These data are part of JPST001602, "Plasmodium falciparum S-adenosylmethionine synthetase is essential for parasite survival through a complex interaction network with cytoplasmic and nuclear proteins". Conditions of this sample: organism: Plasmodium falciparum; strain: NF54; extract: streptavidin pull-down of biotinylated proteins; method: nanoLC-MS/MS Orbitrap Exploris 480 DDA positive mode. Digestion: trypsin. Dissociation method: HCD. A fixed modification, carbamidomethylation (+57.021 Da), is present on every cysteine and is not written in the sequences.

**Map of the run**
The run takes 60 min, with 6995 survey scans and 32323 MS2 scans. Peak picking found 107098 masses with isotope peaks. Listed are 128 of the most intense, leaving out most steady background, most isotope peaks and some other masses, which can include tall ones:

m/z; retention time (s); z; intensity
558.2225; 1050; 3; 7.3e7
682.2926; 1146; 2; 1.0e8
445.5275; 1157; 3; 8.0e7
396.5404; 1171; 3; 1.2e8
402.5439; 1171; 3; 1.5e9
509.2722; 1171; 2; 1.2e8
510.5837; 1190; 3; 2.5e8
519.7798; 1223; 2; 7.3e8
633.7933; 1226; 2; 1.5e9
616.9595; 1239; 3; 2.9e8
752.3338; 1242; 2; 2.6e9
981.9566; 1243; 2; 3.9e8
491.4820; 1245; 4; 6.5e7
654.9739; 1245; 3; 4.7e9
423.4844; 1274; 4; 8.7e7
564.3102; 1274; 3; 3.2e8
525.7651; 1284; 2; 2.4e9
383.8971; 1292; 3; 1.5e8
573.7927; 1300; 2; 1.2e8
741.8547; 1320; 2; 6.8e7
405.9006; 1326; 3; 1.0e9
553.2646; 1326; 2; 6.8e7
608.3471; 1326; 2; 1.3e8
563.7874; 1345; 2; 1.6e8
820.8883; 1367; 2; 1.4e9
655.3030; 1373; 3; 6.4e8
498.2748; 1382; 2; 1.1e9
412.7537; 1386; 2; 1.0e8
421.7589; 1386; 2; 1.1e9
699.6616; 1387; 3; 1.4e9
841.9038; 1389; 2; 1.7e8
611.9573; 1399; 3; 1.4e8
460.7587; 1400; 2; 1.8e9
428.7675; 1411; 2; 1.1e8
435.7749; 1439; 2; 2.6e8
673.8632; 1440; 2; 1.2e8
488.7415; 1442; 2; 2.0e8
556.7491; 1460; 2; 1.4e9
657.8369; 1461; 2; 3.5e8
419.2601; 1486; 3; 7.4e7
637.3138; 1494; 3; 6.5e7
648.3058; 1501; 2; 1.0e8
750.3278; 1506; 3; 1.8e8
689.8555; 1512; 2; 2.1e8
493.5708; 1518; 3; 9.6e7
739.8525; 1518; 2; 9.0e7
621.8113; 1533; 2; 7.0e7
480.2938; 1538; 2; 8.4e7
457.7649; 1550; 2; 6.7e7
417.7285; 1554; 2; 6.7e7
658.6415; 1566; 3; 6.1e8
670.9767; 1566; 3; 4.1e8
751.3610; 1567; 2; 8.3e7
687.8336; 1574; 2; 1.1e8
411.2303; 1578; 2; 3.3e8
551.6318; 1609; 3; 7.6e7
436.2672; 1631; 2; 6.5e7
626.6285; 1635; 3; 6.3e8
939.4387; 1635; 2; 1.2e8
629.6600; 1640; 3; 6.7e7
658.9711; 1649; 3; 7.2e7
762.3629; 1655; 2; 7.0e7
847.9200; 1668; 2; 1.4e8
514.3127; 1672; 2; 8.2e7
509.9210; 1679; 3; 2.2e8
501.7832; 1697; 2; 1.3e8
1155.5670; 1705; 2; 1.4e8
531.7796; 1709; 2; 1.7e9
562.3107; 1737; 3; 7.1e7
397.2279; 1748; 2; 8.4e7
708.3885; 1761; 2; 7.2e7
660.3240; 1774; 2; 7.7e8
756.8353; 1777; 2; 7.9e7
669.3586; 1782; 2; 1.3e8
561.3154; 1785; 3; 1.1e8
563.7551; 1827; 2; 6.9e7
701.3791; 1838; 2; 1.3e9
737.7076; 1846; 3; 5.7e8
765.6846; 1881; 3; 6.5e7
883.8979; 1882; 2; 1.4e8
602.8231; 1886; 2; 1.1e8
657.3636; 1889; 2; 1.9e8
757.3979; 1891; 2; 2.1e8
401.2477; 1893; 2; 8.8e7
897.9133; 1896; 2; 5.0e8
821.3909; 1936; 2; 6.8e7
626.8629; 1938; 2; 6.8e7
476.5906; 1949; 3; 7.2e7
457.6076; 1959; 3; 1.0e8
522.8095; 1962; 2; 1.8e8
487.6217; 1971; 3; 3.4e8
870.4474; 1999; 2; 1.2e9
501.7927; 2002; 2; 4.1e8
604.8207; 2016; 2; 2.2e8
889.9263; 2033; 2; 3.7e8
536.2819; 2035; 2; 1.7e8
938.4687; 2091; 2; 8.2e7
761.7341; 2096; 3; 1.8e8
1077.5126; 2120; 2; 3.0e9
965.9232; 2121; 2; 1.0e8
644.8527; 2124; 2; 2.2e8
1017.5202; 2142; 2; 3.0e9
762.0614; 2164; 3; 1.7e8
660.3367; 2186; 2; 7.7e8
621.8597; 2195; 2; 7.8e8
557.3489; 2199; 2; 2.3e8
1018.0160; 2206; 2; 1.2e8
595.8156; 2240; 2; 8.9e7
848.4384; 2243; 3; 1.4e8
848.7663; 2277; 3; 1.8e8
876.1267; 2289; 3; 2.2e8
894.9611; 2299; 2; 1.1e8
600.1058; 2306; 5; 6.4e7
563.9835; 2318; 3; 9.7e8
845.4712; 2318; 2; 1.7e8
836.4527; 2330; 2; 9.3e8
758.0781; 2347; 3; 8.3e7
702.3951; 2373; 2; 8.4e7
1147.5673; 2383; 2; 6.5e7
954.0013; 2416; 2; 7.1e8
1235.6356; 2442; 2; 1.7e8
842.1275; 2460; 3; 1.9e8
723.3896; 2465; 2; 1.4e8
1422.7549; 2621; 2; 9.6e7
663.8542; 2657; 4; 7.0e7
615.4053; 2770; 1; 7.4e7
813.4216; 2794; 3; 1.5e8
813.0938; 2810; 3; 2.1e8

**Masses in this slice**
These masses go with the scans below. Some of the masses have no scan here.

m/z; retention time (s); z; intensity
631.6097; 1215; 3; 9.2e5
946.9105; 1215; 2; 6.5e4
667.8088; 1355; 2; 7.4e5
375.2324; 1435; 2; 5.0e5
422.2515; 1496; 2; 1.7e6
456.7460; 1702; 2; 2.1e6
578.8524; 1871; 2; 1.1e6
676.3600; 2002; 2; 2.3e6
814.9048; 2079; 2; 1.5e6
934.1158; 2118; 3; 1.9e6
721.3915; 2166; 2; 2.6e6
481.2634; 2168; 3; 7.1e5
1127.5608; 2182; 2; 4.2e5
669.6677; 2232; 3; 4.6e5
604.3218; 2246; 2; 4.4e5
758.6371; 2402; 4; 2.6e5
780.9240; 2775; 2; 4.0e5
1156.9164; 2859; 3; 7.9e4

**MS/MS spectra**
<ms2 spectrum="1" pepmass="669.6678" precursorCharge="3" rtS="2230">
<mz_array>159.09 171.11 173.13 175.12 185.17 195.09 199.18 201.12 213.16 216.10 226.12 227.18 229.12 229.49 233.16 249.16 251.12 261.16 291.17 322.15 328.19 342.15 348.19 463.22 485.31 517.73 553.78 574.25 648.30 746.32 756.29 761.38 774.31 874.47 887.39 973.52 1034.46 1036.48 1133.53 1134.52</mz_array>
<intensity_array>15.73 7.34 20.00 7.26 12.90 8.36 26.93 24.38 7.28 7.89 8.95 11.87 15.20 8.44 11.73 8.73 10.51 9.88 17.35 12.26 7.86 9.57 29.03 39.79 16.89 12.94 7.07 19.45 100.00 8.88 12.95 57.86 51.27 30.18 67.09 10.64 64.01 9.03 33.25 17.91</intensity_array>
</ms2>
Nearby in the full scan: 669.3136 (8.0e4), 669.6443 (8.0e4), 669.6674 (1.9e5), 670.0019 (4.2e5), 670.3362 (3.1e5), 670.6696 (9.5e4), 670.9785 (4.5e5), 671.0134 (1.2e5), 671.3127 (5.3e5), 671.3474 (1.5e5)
Assignments:
291.17 → y3 +SGK
348.19 → y4 +G
463.22 → y5 +N[Deamidated]
648.30 → y7 +GQ
761.38 → y8 +L
874.47 → y9 +L
973.52 → y10 +V
195.09 → b2 +GH
342.15 → b3 +F
774.31 → b7
887.39 → b8 +I
1034.46 → b9 +F
517.73 → b9^2+
1133.53 → b10 +V
574.25 → y6-17
756.29 → b7-18
171.11 → internal-LG
185.17 → internal-VL-28
199.18 → internal-LL-28
213.16 → internal-VL
227.18 → internal-LL
233.16 → internal-IF-28
261.16 → internal-IF
Peptide: GHFSESEIFVLLGQN[Deamidated]GSGK
Conf.: 99%
Could also be: -

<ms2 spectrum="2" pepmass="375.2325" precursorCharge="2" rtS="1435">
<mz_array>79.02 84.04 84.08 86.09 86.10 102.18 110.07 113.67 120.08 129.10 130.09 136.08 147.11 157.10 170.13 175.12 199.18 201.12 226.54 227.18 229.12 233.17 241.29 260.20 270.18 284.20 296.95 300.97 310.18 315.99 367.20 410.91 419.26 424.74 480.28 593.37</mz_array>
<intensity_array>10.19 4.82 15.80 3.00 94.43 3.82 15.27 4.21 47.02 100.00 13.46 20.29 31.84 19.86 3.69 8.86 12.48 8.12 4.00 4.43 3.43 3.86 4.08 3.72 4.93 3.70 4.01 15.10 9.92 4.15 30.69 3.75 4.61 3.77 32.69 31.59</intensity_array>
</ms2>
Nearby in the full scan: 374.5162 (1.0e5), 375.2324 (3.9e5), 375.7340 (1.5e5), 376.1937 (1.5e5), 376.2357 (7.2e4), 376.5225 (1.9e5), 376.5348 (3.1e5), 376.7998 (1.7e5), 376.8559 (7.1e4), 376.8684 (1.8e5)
Assignments:
147.11 → y1 +K
310.18 → y2 +Y
367.20 → y3 +G
480.28 → y4 +L
593.37 → y5 +I
157.10 → b2 +GV
270.18 → b3 +I
130.09 → y1-17
129.10 → a2
199.18 → internal-IL-28
227.18 → internal-IL
284.20 → internal-ILG
84.08 → Imm-K-17
86.10 → Imm-L/I
136.08 → Imm-Y
Peptide: GVILGYK
Conf.: 99%
Could also be: -

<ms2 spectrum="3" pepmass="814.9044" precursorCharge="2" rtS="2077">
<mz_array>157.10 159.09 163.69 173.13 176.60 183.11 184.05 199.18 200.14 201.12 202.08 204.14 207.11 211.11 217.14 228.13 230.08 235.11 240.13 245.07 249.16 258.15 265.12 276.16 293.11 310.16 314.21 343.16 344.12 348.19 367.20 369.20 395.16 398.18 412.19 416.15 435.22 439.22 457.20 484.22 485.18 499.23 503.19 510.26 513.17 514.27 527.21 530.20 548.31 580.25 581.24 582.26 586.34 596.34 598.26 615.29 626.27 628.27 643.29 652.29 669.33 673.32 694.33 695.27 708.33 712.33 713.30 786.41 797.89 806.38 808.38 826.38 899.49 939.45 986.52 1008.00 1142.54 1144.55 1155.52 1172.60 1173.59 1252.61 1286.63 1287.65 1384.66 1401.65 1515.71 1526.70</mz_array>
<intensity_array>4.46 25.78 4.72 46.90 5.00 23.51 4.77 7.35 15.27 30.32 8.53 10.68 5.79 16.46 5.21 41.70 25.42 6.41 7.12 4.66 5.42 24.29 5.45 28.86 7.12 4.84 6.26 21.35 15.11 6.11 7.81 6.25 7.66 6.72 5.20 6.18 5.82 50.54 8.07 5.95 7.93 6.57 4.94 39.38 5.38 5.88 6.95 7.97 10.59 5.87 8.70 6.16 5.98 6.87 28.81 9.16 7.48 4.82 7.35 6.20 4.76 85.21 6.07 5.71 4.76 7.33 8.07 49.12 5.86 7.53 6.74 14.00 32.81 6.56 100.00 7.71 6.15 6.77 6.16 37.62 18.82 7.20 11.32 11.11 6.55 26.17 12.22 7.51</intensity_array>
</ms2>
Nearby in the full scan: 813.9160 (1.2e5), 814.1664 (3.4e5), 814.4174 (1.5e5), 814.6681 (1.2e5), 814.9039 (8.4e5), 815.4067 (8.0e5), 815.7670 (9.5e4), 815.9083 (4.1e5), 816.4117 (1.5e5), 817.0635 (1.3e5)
Assignments:
276.16 → y2 +EK
439.22 → y3 +Y
510.26 → y4 +A
673.32 → y5 +Y
786.41 → y6 +I
899.49 → y7 +L
986.52 → y8 +S
1172.60 → y9 +W
1515.71 → y12 +NDN
228.13 → b2 +IN
343.16 → b3 +D
457.20 → b4 +N
643.29 → b5 +W
258.15 → y2-18
1384.66 → y11-17
211.11 → b2-17
826.38 → b7-17
939.45 → b8-17
200.14 → a2
615.29 → a5
806.38 → parent-17^2+
173.13 → internal-SL-28
183.11 → internal-SL-18
201.12 → internal-SL
202.08 → internal-ND-28
207.11 → internal-YA-28
230.08 → internal-ND
235.11 → internal-YA
265.12 → internal-YE-28
293.11 → internal-YE
314.21 → internal-SLI
344.12 → internal-NDN
348.19 → internal-IYA
416.15 → internal-DNW
503.19 → internal-DNWS
527.21 → internal-YAYE
530.20 → internal-NDNW
159.09 → Imm-W
Peptide: INDNWSLIYAYEK
Conf.: 99%
Could also be: -

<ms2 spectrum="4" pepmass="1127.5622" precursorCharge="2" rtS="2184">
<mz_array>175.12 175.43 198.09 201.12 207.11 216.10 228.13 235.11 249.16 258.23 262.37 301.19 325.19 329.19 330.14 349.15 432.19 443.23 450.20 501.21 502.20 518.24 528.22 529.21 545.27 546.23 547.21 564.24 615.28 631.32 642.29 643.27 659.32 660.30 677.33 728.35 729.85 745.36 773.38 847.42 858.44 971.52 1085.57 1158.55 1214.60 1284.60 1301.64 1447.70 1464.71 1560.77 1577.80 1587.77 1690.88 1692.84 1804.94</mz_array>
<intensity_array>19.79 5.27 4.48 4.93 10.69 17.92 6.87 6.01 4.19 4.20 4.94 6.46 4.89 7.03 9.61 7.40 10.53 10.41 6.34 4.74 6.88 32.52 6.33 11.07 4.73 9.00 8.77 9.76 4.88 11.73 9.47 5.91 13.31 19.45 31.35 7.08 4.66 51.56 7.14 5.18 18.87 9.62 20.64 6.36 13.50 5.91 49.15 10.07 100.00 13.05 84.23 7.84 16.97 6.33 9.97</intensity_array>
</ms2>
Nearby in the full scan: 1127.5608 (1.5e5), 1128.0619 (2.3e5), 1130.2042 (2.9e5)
Assignments:
175.12 → y1 +R
518.24 → y4 +NND
631.32 → y5 +I
745.36 → y6 +N
858.44 → y7 +I
971.52 → y8 +L
1085.57 → y9 +N
1214.60 → y10 +E
1301.64 → y11 +S
1464.71 → y12 +Y
1577.80 → y13 +I
1690.88 → y14 +I
1804.94 → y15 +N
235.11 → b2 +SF
349.15 → b3 +N
450.20 → b4 +T
564.24 → b5 +N
677.33 → b6 +I
501.21 → y4-17
1447.70 → y12-17
1560.77 → y13-17
432.19 → b4-18
546.23 → b5-18
547.21 → b5-17
659.32 → b6-18
660.30 → b6-17
773.38 → b7-17
207.11 → a2
198.09 → internal-NT-18
216.10 → internal-NT
228.13 → internal-NI
330.14 → internal-NTN
443.23 → internal-NTNI
Peptide: SFNTNIIYSENLININNDR
Conf.: 99%
Could also be: -

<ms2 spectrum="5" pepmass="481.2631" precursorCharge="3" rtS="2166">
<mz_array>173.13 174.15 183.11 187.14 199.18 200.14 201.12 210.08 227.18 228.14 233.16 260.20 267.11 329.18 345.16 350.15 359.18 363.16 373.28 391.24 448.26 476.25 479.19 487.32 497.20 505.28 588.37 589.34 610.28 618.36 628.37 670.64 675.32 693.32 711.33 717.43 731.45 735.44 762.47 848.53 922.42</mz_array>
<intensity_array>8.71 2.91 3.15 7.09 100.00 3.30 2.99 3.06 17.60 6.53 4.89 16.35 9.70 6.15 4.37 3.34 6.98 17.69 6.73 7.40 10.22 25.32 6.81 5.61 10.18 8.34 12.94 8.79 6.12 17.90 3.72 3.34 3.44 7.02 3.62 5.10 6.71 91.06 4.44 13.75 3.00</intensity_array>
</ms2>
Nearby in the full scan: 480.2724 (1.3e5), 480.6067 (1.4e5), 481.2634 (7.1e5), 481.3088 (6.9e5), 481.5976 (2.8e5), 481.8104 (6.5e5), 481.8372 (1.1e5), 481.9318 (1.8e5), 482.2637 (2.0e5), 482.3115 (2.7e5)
Assignments:
260.20 → y2 +LK
391.24 → y3 +M
505.28 → y4 +N
618.36 → y5 +L
731.45 → y6 +I
267.11 → b2 +EH
497.20 → b4 +TE
610.28 → b5 +I
711.33 → b6 +T
350.15 → b3-18
479.19 → b4-18
693.32 → b6-18
359.18 → internal-LNM
Peptide: EHTEITILNMLK
Conf.: 99%
Could also be: -

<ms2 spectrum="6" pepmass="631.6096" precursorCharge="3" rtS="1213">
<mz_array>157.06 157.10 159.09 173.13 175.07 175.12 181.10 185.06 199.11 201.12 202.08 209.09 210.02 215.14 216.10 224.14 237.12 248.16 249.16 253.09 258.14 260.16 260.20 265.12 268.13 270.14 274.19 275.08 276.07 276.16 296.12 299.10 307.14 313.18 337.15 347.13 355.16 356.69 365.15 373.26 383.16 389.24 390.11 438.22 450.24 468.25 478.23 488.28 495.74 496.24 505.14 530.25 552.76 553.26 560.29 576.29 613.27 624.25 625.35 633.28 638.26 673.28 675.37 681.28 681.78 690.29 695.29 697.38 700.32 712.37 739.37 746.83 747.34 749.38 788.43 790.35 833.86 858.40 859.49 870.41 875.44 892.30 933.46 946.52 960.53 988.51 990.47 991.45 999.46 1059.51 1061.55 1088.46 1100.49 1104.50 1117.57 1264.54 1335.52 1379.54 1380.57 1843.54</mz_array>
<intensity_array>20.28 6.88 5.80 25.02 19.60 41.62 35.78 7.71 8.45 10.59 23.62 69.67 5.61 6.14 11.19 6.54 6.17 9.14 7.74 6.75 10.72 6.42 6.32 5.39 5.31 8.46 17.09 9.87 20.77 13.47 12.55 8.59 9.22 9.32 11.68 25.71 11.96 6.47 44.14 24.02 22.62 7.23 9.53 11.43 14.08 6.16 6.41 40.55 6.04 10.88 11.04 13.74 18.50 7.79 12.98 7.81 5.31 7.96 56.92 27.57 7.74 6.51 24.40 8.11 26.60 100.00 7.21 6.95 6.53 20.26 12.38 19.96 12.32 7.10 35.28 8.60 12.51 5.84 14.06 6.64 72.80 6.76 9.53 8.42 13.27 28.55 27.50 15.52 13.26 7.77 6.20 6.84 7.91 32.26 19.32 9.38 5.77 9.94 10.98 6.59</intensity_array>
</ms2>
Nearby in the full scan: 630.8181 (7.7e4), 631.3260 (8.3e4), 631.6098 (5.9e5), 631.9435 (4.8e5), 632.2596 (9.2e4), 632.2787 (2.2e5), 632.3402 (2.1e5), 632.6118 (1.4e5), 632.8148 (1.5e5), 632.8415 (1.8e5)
Assignments:
175.12 → y1 +R
274.19 → y2 +V
373.26 → y3 +V
488.28 → y4 +D
625.35 → y5 +H
313.18 → y5^2+
875.44 → y7 +SY
438.22 → y7^2+
990.47 → y8 +D
495.74 → y8^2+
1104.50 → y9 +N
552.76 → y9^2+
1264.54 → y10 +C
690.29 → y11^2+ +D
746.83 → y12^2+ +I
790.35 → y13^2+ +S
833.86 → y14^2+ +S
681.28 → y11-18^2+
681.78 → y11-17^2+
209.09 → b2-18
296.12 → b3-18
383.16 → b4-18
496.24 → b5-18
199.11 → a2
157.06 → internal-SS-18
173.13 → internal-SI-28
175.07 → internal-SS
201.12 → internal-SI
253.09 → internal-HD
275.08 → internal-CN
276.07 → internal-DC
390.11 → internal-DCN
505.14 → internal-DCND
Peptide: EPSSIDCNDSYHDVVR
Conf.: 95%
Could also be: -

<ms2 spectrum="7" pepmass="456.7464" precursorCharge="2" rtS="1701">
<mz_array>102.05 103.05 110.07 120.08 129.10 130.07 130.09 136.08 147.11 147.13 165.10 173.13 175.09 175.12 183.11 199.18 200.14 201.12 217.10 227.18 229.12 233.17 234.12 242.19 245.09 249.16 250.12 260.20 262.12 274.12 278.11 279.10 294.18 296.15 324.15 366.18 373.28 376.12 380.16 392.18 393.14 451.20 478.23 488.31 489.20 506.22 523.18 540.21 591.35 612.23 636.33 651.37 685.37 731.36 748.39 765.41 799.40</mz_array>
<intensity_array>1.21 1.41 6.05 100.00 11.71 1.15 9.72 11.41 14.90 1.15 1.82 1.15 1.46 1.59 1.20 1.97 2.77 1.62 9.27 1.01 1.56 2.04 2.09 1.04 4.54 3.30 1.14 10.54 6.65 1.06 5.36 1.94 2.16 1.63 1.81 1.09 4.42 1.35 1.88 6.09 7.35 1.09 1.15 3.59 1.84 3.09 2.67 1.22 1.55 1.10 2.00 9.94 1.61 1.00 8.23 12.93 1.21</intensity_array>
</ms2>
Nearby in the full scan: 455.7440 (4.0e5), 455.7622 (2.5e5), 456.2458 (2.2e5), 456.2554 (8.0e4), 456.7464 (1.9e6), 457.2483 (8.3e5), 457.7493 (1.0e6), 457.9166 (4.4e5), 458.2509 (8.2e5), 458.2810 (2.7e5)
Assignments:
147.11 → y1 +K
260.20 → y2 +I
373.28 → y3 +I
488.31 → y4 +D
651.37 → y5 +Y
765.41 → y6 +N
262.12 → b2 +FN
540.21 → b4 +YD
129.10 → y1-18
130.09 → y1-17
242.19 → y2-18
748.39 → y6-17
245.09 → b2-17
523.18 → b4-17
234.12 → a2
199.18 → internal-II-28
201.12 → internal-DI-28
227.18 → internal-II
229.12 → internal-DI
250.12 → internal-NY-28
278.11 → internal-NY
279.10 → internal-YD
392.18 → internal-YDI
393.14 → internal-NYD
506.22 → internal-NYDI
120.08 → Imm-F
136.08 → Imm-Y
Peptide: FNYDIIK
Conf.: 99%
Could also be: -

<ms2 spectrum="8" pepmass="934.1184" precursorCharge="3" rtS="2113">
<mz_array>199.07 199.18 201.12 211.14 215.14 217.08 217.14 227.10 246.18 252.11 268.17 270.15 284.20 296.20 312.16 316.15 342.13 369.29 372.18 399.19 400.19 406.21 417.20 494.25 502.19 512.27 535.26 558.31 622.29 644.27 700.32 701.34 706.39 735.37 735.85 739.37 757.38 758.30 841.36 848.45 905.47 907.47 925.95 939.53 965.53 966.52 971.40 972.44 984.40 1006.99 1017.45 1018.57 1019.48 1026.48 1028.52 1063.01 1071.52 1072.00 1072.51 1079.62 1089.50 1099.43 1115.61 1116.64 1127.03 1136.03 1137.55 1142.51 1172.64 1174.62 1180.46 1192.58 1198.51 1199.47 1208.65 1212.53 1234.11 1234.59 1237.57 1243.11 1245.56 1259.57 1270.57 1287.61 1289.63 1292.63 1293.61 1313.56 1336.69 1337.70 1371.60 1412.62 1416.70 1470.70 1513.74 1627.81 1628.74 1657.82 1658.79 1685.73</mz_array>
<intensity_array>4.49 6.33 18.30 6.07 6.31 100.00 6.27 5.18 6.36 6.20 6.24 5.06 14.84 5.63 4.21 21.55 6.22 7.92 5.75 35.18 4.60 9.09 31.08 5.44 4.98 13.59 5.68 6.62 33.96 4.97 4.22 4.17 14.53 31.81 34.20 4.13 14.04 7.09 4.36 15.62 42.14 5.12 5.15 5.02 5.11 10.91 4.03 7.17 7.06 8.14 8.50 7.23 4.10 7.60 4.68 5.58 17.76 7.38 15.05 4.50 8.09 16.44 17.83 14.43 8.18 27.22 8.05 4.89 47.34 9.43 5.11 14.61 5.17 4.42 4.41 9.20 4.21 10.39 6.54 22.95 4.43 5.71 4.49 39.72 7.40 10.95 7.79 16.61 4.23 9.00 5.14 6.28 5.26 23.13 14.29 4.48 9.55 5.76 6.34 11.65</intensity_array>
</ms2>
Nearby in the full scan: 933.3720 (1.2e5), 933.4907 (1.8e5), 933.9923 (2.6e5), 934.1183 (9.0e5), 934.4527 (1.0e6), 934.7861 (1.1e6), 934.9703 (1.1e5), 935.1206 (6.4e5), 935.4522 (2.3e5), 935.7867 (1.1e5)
Assignments:
246.18 → y2 +VK
406.21 → y3 +C
535.26 → y4 +E
622.29 → y5 +S
735.37 → y6 +L
848.45 → y7 +L
905.47 → y8 +G
1018.57 → y9 +L
1115.61 → y10 +P
558.31 → y10^2+
1172.64 → y11 +G
1416.70 → y13 +ED
1513.74 → y14 +P
757.38 → y14^2+
1627.81 → y15 +N
1006.99 → y18^2+ +NRD
1071.52 → y19^2+ +E
1136.03 → y20^2+ +E
1192.58 → y21^2+ +I
1243.11 → y22^2+ +T
1292.63 → y23^2+ +V
217.08 → b2 +SE
316.15 → b3 +V
417.20 → b4 +T
1685.73 → b15
1063.01 → y19-17^2+
1127.03 → y20-18^2+
1234.11 → y22-18^2+
1234.59 → y22-17^2+
199.07 → b2-18
399.19 → b4-18
512.27 → b5-18
1270.57 → b11-17
201.12 → internal-VT
211.14 → internal-PL
215.14 → internal-TI
227.10 → internal-PE
268.17 → internal-GPL
284.20 → internal-LGL
342.13 → internal-PED
372.18 → internal-IEE
Peptide: SEVTIEENRDNPEDGPLGLLSECVK
Conf.: 99%
Could also be: -

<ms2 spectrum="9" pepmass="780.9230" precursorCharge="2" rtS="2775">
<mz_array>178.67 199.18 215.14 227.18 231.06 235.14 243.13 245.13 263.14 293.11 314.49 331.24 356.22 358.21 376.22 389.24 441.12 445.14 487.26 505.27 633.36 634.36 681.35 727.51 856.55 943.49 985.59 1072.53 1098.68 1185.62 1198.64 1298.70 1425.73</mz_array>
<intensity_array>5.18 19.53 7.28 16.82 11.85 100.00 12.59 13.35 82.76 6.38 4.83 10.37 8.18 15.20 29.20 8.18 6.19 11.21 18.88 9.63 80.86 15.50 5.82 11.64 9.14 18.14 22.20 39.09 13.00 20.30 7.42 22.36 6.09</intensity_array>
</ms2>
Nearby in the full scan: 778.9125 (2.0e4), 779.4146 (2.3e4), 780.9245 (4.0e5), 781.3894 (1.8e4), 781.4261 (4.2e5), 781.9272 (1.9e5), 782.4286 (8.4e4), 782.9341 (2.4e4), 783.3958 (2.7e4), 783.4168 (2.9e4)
Assignments:
389.24 → y3 +LEK
633.36 → y5 +PF
943.49 → y7 +YF
1072.53 → y8 +E
1185.62 → y9 +L
1298.70 → y10 +L
263.14 → b2 +YV
376.22 → b3 +L
245.13 → b2-18
358.21 → b3-18
235.14 → a2
199.18 → internal-LL-28
215.14 → internal-LE-28
227.18 → internal-LL
243.13 → internal-LE
293.11 → internal-EY
487.26 → internal-PFLE
Peptide: YVLLEYFPFLEK
Conf.: 99%
Could also be: -

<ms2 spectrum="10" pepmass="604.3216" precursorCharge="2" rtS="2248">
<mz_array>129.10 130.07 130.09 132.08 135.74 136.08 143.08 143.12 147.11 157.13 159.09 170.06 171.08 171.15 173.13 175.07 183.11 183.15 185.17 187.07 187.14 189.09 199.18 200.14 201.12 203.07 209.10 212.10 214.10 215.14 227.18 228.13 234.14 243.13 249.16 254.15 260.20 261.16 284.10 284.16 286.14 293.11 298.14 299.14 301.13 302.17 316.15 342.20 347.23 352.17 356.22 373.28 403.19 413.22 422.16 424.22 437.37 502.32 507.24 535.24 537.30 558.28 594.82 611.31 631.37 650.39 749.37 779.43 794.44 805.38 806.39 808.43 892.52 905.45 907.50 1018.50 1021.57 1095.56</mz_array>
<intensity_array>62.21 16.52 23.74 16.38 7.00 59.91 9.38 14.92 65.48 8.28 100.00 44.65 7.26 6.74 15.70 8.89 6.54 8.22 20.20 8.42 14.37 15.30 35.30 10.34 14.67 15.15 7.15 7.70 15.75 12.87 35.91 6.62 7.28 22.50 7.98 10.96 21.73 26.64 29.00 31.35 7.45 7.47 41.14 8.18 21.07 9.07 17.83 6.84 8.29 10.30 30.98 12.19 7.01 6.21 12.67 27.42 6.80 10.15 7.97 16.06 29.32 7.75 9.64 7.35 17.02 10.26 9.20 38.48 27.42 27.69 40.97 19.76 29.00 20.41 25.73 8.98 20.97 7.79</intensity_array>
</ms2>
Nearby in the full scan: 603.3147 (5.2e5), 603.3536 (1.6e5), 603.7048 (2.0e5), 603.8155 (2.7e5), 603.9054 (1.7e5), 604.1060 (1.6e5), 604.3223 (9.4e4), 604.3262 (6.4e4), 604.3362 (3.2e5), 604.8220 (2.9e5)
Assignments:
147.11 → y1 +K
260.20 → y2 +L
373.28 → y3 +I
502.32 → y4 +E
631.37 → y5 +E
794.44 → y6 +Y
907.50 → y7 +L
1021.57 → y8 +N
301.13 → b2 +WN
129.10 → y1-18
130.09 → y1-17
284.10 → b2-17
356.22 → internal-EIL
422.16 → internal-YEE
535.24 → internal-LYEE
136.08 → Imm-Y
159.09 → Imm-W
Peptide: WNLYEEILK
Conf.: 99%
Could also be: -

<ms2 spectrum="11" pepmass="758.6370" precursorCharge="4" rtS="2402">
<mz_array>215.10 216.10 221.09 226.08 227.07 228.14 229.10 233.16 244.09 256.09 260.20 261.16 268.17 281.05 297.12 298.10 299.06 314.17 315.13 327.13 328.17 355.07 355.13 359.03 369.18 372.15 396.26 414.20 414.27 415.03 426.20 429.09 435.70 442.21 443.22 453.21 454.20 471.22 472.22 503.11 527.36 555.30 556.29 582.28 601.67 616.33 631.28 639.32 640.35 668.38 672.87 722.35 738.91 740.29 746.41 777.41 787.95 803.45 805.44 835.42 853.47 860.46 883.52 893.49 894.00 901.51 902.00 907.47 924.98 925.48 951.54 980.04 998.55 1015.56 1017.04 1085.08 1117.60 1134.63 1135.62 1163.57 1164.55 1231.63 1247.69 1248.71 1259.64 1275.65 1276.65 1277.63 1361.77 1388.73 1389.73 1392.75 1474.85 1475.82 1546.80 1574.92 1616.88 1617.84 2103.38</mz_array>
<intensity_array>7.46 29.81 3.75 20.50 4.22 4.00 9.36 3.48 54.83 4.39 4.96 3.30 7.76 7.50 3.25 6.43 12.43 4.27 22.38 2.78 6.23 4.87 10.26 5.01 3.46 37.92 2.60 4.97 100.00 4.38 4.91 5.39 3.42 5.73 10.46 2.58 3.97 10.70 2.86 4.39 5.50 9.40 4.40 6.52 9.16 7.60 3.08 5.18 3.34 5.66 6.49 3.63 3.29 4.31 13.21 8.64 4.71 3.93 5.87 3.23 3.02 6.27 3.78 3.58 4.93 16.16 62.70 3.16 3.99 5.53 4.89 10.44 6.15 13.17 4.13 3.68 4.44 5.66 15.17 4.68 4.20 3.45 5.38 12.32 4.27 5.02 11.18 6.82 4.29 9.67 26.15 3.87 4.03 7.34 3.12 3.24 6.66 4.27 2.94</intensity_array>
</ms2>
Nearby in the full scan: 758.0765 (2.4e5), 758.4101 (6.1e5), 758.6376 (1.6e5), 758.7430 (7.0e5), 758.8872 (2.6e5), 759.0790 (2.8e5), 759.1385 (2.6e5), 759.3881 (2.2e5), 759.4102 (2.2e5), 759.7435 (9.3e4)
Assignments:
260.20 → y2 +IK
640.35 → y5 +HEN
777.41 → y6 +H
1117.60 → y9 +NII
616.33 → y10^2+ +N
672.87 → y11^2+ +L
746.41 → y12^2+ +F
860.46 → y14^2+ +DI
924.98 → y15^2+ +E
215.10 → b2 +VD
314.17 → b3 +V
925.48 → y15^2+ iso1
Peptide: VDVPSQTDNNLEDIFLNNIIHHENIK
Conf.: 90%
Could also be: -

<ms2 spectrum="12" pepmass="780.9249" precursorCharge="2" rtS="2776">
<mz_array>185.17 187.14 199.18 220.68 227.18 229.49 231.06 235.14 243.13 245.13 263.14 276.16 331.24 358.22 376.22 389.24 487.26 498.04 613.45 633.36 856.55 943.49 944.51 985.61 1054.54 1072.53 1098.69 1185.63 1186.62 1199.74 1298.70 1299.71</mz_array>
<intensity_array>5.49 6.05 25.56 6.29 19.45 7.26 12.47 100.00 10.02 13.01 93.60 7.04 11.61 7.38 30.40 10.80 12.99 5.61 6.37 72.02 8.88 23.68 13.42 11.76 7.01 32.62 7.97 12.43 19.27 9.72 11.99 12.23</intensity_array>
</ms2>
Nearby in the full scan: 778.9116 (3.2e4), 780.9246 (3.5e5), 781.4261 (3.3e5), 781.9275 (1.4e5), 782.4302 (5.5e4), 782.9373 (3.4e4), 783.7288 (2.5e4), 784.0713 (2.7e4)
The same precursor as scan 9 and at about the same time. Shared peaks include that scan's b2, b3, y3, y5, y7, y8, y9 and y10.
Assignments:
276.16 → y2 +EK
389.24 → y3 +L
633.36 → y5 +PF
943.49 → y7 +YF
1072.53 → y8 +E
1185.63 → y9 +L
1298.70 → y10 +L
263.14 → b2 +YV
376.22 → b3 +L
1054.54 → y8-18
245.13 → b2-18
358.22 → b3-18
235.14 → a2
199.18 → internal-LL-28
227.18 → internal-LL
243.13 → internal-LE
487.26 → internal-PFLE
1299.71 → y10 iso1
Peptide: YVLLEYFPFLEK
Conf.: 99%
Could also be: -

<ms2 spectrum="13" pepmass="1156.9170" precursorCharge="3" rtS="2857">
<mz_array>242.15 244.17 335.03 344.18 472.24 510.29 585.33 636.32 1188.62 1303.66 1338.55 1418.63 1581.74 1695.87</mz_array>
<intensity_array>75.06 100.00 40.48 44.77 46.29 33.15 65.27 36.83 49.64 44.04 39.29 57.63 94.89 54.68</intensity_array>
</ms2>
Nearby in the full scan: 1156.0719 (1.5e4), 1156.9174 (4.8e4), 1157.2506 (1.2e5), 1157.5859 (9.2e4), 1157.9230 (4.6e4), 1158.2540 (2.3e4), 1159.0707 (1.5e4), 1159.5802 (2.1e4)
Assignments:
244.17 → y2 +PK
1188.62 → y11
1303.66 → y12 +N[Deamidated]
1581.74 → y14 +YD
344.18 → b3 +TEL
472.24 → b4 +Q
585.33 → b5 +L
242.15 → internal-LQ
Peptide: TELQLIDITEDGFVSLLYDN[Deamidated]GDTKDDLSLPK
Conf.: 60%
Could also be: -

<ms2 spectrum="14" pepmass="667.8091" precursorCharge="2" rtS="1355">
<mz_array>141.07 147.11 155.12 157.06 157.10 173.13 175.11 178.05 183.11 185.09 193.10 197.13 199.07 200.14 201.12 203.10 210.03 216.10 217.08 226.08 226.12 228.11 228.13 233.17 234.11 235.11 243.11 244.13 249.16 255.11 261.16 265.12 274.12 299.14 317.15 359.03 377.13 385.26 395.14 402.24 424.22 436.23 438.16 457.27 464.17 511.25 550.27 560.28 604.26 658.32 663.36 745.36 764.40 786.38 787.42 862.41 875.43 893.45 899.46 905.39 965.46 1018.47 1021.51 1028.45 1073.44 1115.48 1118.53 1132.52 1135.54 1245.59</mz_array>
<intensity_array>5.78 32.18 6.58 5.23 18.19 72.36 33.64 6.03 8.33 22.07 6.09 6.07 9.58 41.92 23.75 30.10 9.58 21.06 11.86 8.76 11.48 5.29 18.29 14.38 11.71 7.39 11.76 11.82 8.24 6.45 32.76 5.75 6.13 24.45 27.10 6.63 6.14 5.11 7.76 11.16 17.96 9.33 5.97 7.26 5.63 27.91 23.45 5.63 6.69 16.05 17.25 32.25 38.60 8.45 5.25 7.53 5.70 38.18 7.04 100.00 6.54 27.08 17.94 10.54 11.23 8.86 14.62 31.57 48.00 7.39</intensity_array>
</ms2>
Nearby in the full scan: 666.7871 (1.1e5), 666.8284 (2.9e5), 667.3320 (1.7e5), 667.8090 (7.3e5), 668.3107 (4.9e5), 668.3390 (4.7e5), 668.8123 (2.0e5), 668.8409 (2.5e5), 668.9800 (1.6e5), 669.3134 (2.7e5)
Assignments:
147.11 → y1 +K
261.16 → y2 +N
424.22 → y3 +Y
511.25 → y4 +S
658.32 → y5 +F
745.36 → y6 +S
905.39 → y7 +C
1018.47 → y8 +I
1132.52 → y9 +N
203.10 → b2 +TT
317.15 → b3 +N
244.13 → y2-17
1115.48 → y9-17
185.09 → b2-18
299.14 → b3-18
175.11 → a2
200.14 → internal-NI-28
216.10 → internal-TN
228.13 → internal-NI
235.11 → internal-SF
274.12 → internal-IC
Peptide: TTNICSFSYNK
Conf.: 99%
Could also be: -
Likely interfering peptide: TVNQETLNNFR/2 at m/z 668.34, with b2 201.12, y3 436.23, y4 550.27, y5 663.36, y6 764.40, y7 893.45, y8 1021.51

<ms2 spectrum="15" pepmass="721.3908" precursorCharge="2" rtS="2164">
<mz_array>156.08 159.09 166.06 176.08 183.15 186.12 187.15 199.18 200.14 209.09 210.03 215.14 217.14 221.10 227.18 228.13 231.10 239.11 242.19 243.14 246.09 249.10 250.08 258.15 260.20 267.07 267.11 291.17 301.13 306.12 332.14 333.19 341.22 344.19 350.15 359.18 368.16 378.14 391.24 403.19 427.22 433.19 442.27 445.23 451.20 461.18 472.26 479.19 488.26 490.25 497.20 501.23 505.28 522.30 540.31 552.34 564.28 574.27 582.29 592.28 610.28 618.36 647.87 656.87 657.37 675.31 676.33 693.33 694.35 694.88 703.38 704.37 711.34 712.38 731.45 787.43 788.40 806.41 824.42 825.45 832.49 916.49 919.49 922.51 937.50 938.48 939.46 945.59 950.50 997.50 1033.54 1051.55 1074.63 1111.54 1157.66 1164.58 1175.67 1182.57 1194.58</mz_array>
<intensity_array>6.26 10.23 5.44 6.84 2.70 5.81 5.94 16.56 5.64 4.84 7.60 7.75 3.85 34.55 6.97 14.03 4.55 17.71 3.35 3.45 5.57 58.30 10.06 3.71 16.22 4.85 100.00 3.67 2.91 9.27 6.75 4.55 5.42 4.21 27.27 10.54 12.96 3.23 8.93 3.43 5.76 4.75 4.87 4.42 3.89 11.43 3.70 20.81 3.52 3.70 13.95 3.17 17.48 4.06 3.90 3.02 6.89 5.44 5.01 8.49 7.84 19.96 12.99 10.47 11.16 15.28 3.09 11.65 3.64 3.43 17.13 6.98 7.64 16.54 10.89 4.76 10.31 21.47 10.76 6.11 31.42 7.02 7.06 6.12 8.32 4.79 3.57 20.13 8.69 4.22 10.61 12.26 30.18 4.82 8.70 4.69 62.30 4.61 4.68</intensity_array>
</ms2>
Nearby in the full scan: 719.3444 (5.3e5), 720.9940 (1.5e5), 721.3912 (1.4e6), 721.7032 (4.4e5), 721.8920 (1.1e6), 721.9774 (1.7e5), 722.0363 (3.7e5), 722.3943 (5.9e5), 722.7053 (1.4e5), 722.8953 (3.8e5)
Same neutral mass as scan 5, at another charge and at about the same time. Shared peaks include that scan's b4, b5, b6, y2, y3, y4, y5 and y6.
Assignments:
260.20 → y2 +LK
391.24 → y3 +M
505.28 → y4 +N
618.36 → y5 +L
731.45 → y6 +I
832.49 → y7 +T
945.59 → y8 +I
1074.63 → y9 +E
1175.67 → y10 +T
656.87 → y11^2+ +H
267.11 → b2 +EH
368.16 → b3 +T
497.20 → b4 +E
610.28 → b5 +I
711.34 → b6 +T
824.42 → b7 +I
937.50 → b8 +L
1051.55 → b9 +N
1182.57 → b10 +M
242.19 → y2-18
488.26 → y4-17
1157.66 → y10-18
647.87 → y11-18^2+
249.10 → b2-18
350.15 → b3-18
479.19 → b4-18
592.28 → b5-18
693.33 → b6-18
806.41 → b7-18
919.49 → b8-18
1033.54 → b9-18
1164.58 → b10-18
239.11 → a2
582.29 → a5
712.38 → parent-18^2+
187.15 → internal-IT-28
199.18 → internal-IL-28
200.14 → internal-LN-28
215.14 → internal-IT
227.18 → internal-IL
228.13 → internal-LN
231.10 → internal-TE
243.14 → internal-EI
246.09 → internal-NM
341.22 → internal-ILN
359.18 → internal-LNM
442.27 → internal-TILN
472.26 → internal-ILNM
Peptide: EHTEITILNMLK
Conf.: 99%
Could also be: -

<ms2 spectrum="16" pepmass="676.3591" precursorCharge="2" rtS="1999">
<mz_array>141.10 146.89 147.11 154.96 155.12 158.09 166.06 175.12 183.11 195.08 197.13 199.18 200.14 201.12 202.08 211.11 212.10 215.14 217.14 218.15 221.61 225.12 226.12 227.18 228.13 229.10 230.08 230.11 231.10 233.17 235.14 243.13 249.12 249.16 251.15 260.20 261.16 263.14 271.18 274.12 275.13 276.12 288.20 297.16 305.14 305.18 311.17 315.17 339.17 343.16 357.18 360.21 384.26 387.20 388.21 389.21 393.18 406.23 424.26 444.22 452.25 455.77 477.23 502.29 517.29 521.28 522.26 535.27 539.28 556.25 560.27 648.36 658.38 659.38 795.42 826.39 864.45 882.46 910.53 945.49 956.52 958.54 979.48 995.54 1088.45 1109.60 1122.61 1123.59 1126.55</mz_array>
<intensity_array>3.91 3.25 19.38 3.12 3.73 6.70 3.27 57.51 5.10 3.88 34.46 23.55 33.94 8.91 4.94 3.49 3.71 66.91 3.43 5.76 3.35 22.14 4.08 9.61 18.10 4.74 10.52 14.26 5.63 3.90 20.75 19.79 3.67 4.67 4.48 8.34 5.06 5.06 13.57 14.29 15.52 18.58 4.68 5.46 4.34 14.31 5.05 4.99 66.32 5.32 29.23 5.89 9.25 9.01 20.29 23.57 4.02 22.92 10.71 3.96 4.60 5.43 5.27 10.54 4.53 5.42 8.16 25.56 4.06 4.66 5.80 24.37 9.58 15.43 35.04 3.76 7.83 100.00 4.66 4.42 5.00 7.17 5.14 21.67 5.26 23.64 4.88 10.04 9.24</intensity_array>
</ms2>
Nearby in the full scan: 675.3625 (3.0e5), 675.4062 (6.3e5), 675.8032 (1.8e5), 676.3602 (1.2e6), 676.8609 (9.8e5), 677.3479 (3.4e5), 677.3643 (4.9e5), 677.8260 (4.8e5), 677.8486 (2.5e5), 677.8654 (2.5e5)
Assignments:
147.11 → y1 +K
218.15 → y2 +A
305.18 → y3 +S
406.23 → y4 +T
535.27 → y5 +E
648.36 → y6 +I
795.42 → y7 +F
882.46 → y8 +S
995.54 → y9 +I
1109.60 → y10 +N
243.13 → b2 +EL
357.18 → b3 +N
200.14 → y2-18
201.12 → y2-17
389.21 → y4-17
864.45 → y8-18
225.12 → b2-18
339.17 → b3-18
452.25 → b4-18
539.28 → b5-18
215.14 → a2
228.13 → internal-LN
231.10 → internal-ET
297.16 → internal-NIS-18
315.17 → internal-NIS
Peptide: ELNISFIETSAK
Conf.: 99%
Could also be: -

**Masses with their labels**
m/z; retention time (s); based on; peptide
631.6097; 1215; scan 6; EPSSIDCNDSYHDVVR
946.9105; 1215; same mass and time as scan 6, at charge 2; EPSSIDCNDSYHDVVR
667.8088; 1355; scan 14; TTNICSFSYNK
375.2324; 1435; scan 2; GVILGYK
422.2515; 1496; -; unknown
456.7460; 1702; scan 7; FNYDIIK
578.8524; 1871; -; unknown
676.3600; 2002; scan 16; ELNISFIETSAK
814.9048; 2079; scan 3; INDNWSLIYAYEK
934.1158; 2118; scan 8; SEVTIEENRDNPEDGPLGLLSECVK
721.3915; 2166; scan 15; EHTEITILNMLK
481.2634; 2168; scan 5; EHTEITILNMLK
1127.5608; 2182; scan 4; SFNTNIIYSENLININNDR
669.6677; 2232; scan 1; GHFSESEIFVLLGQN[Deamidated]GSGK
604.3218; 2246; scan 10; WNLYEEILK
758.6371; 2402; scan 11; VDVPSQTDNNLEDIFLNNIIHHENIK
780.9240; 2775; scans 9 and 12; YVLLEYFPFLEK
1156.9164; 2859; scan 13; TELQLIDITEDGFVSLLYDN[Deamidated]GDTKDDLSLPK (uncertain)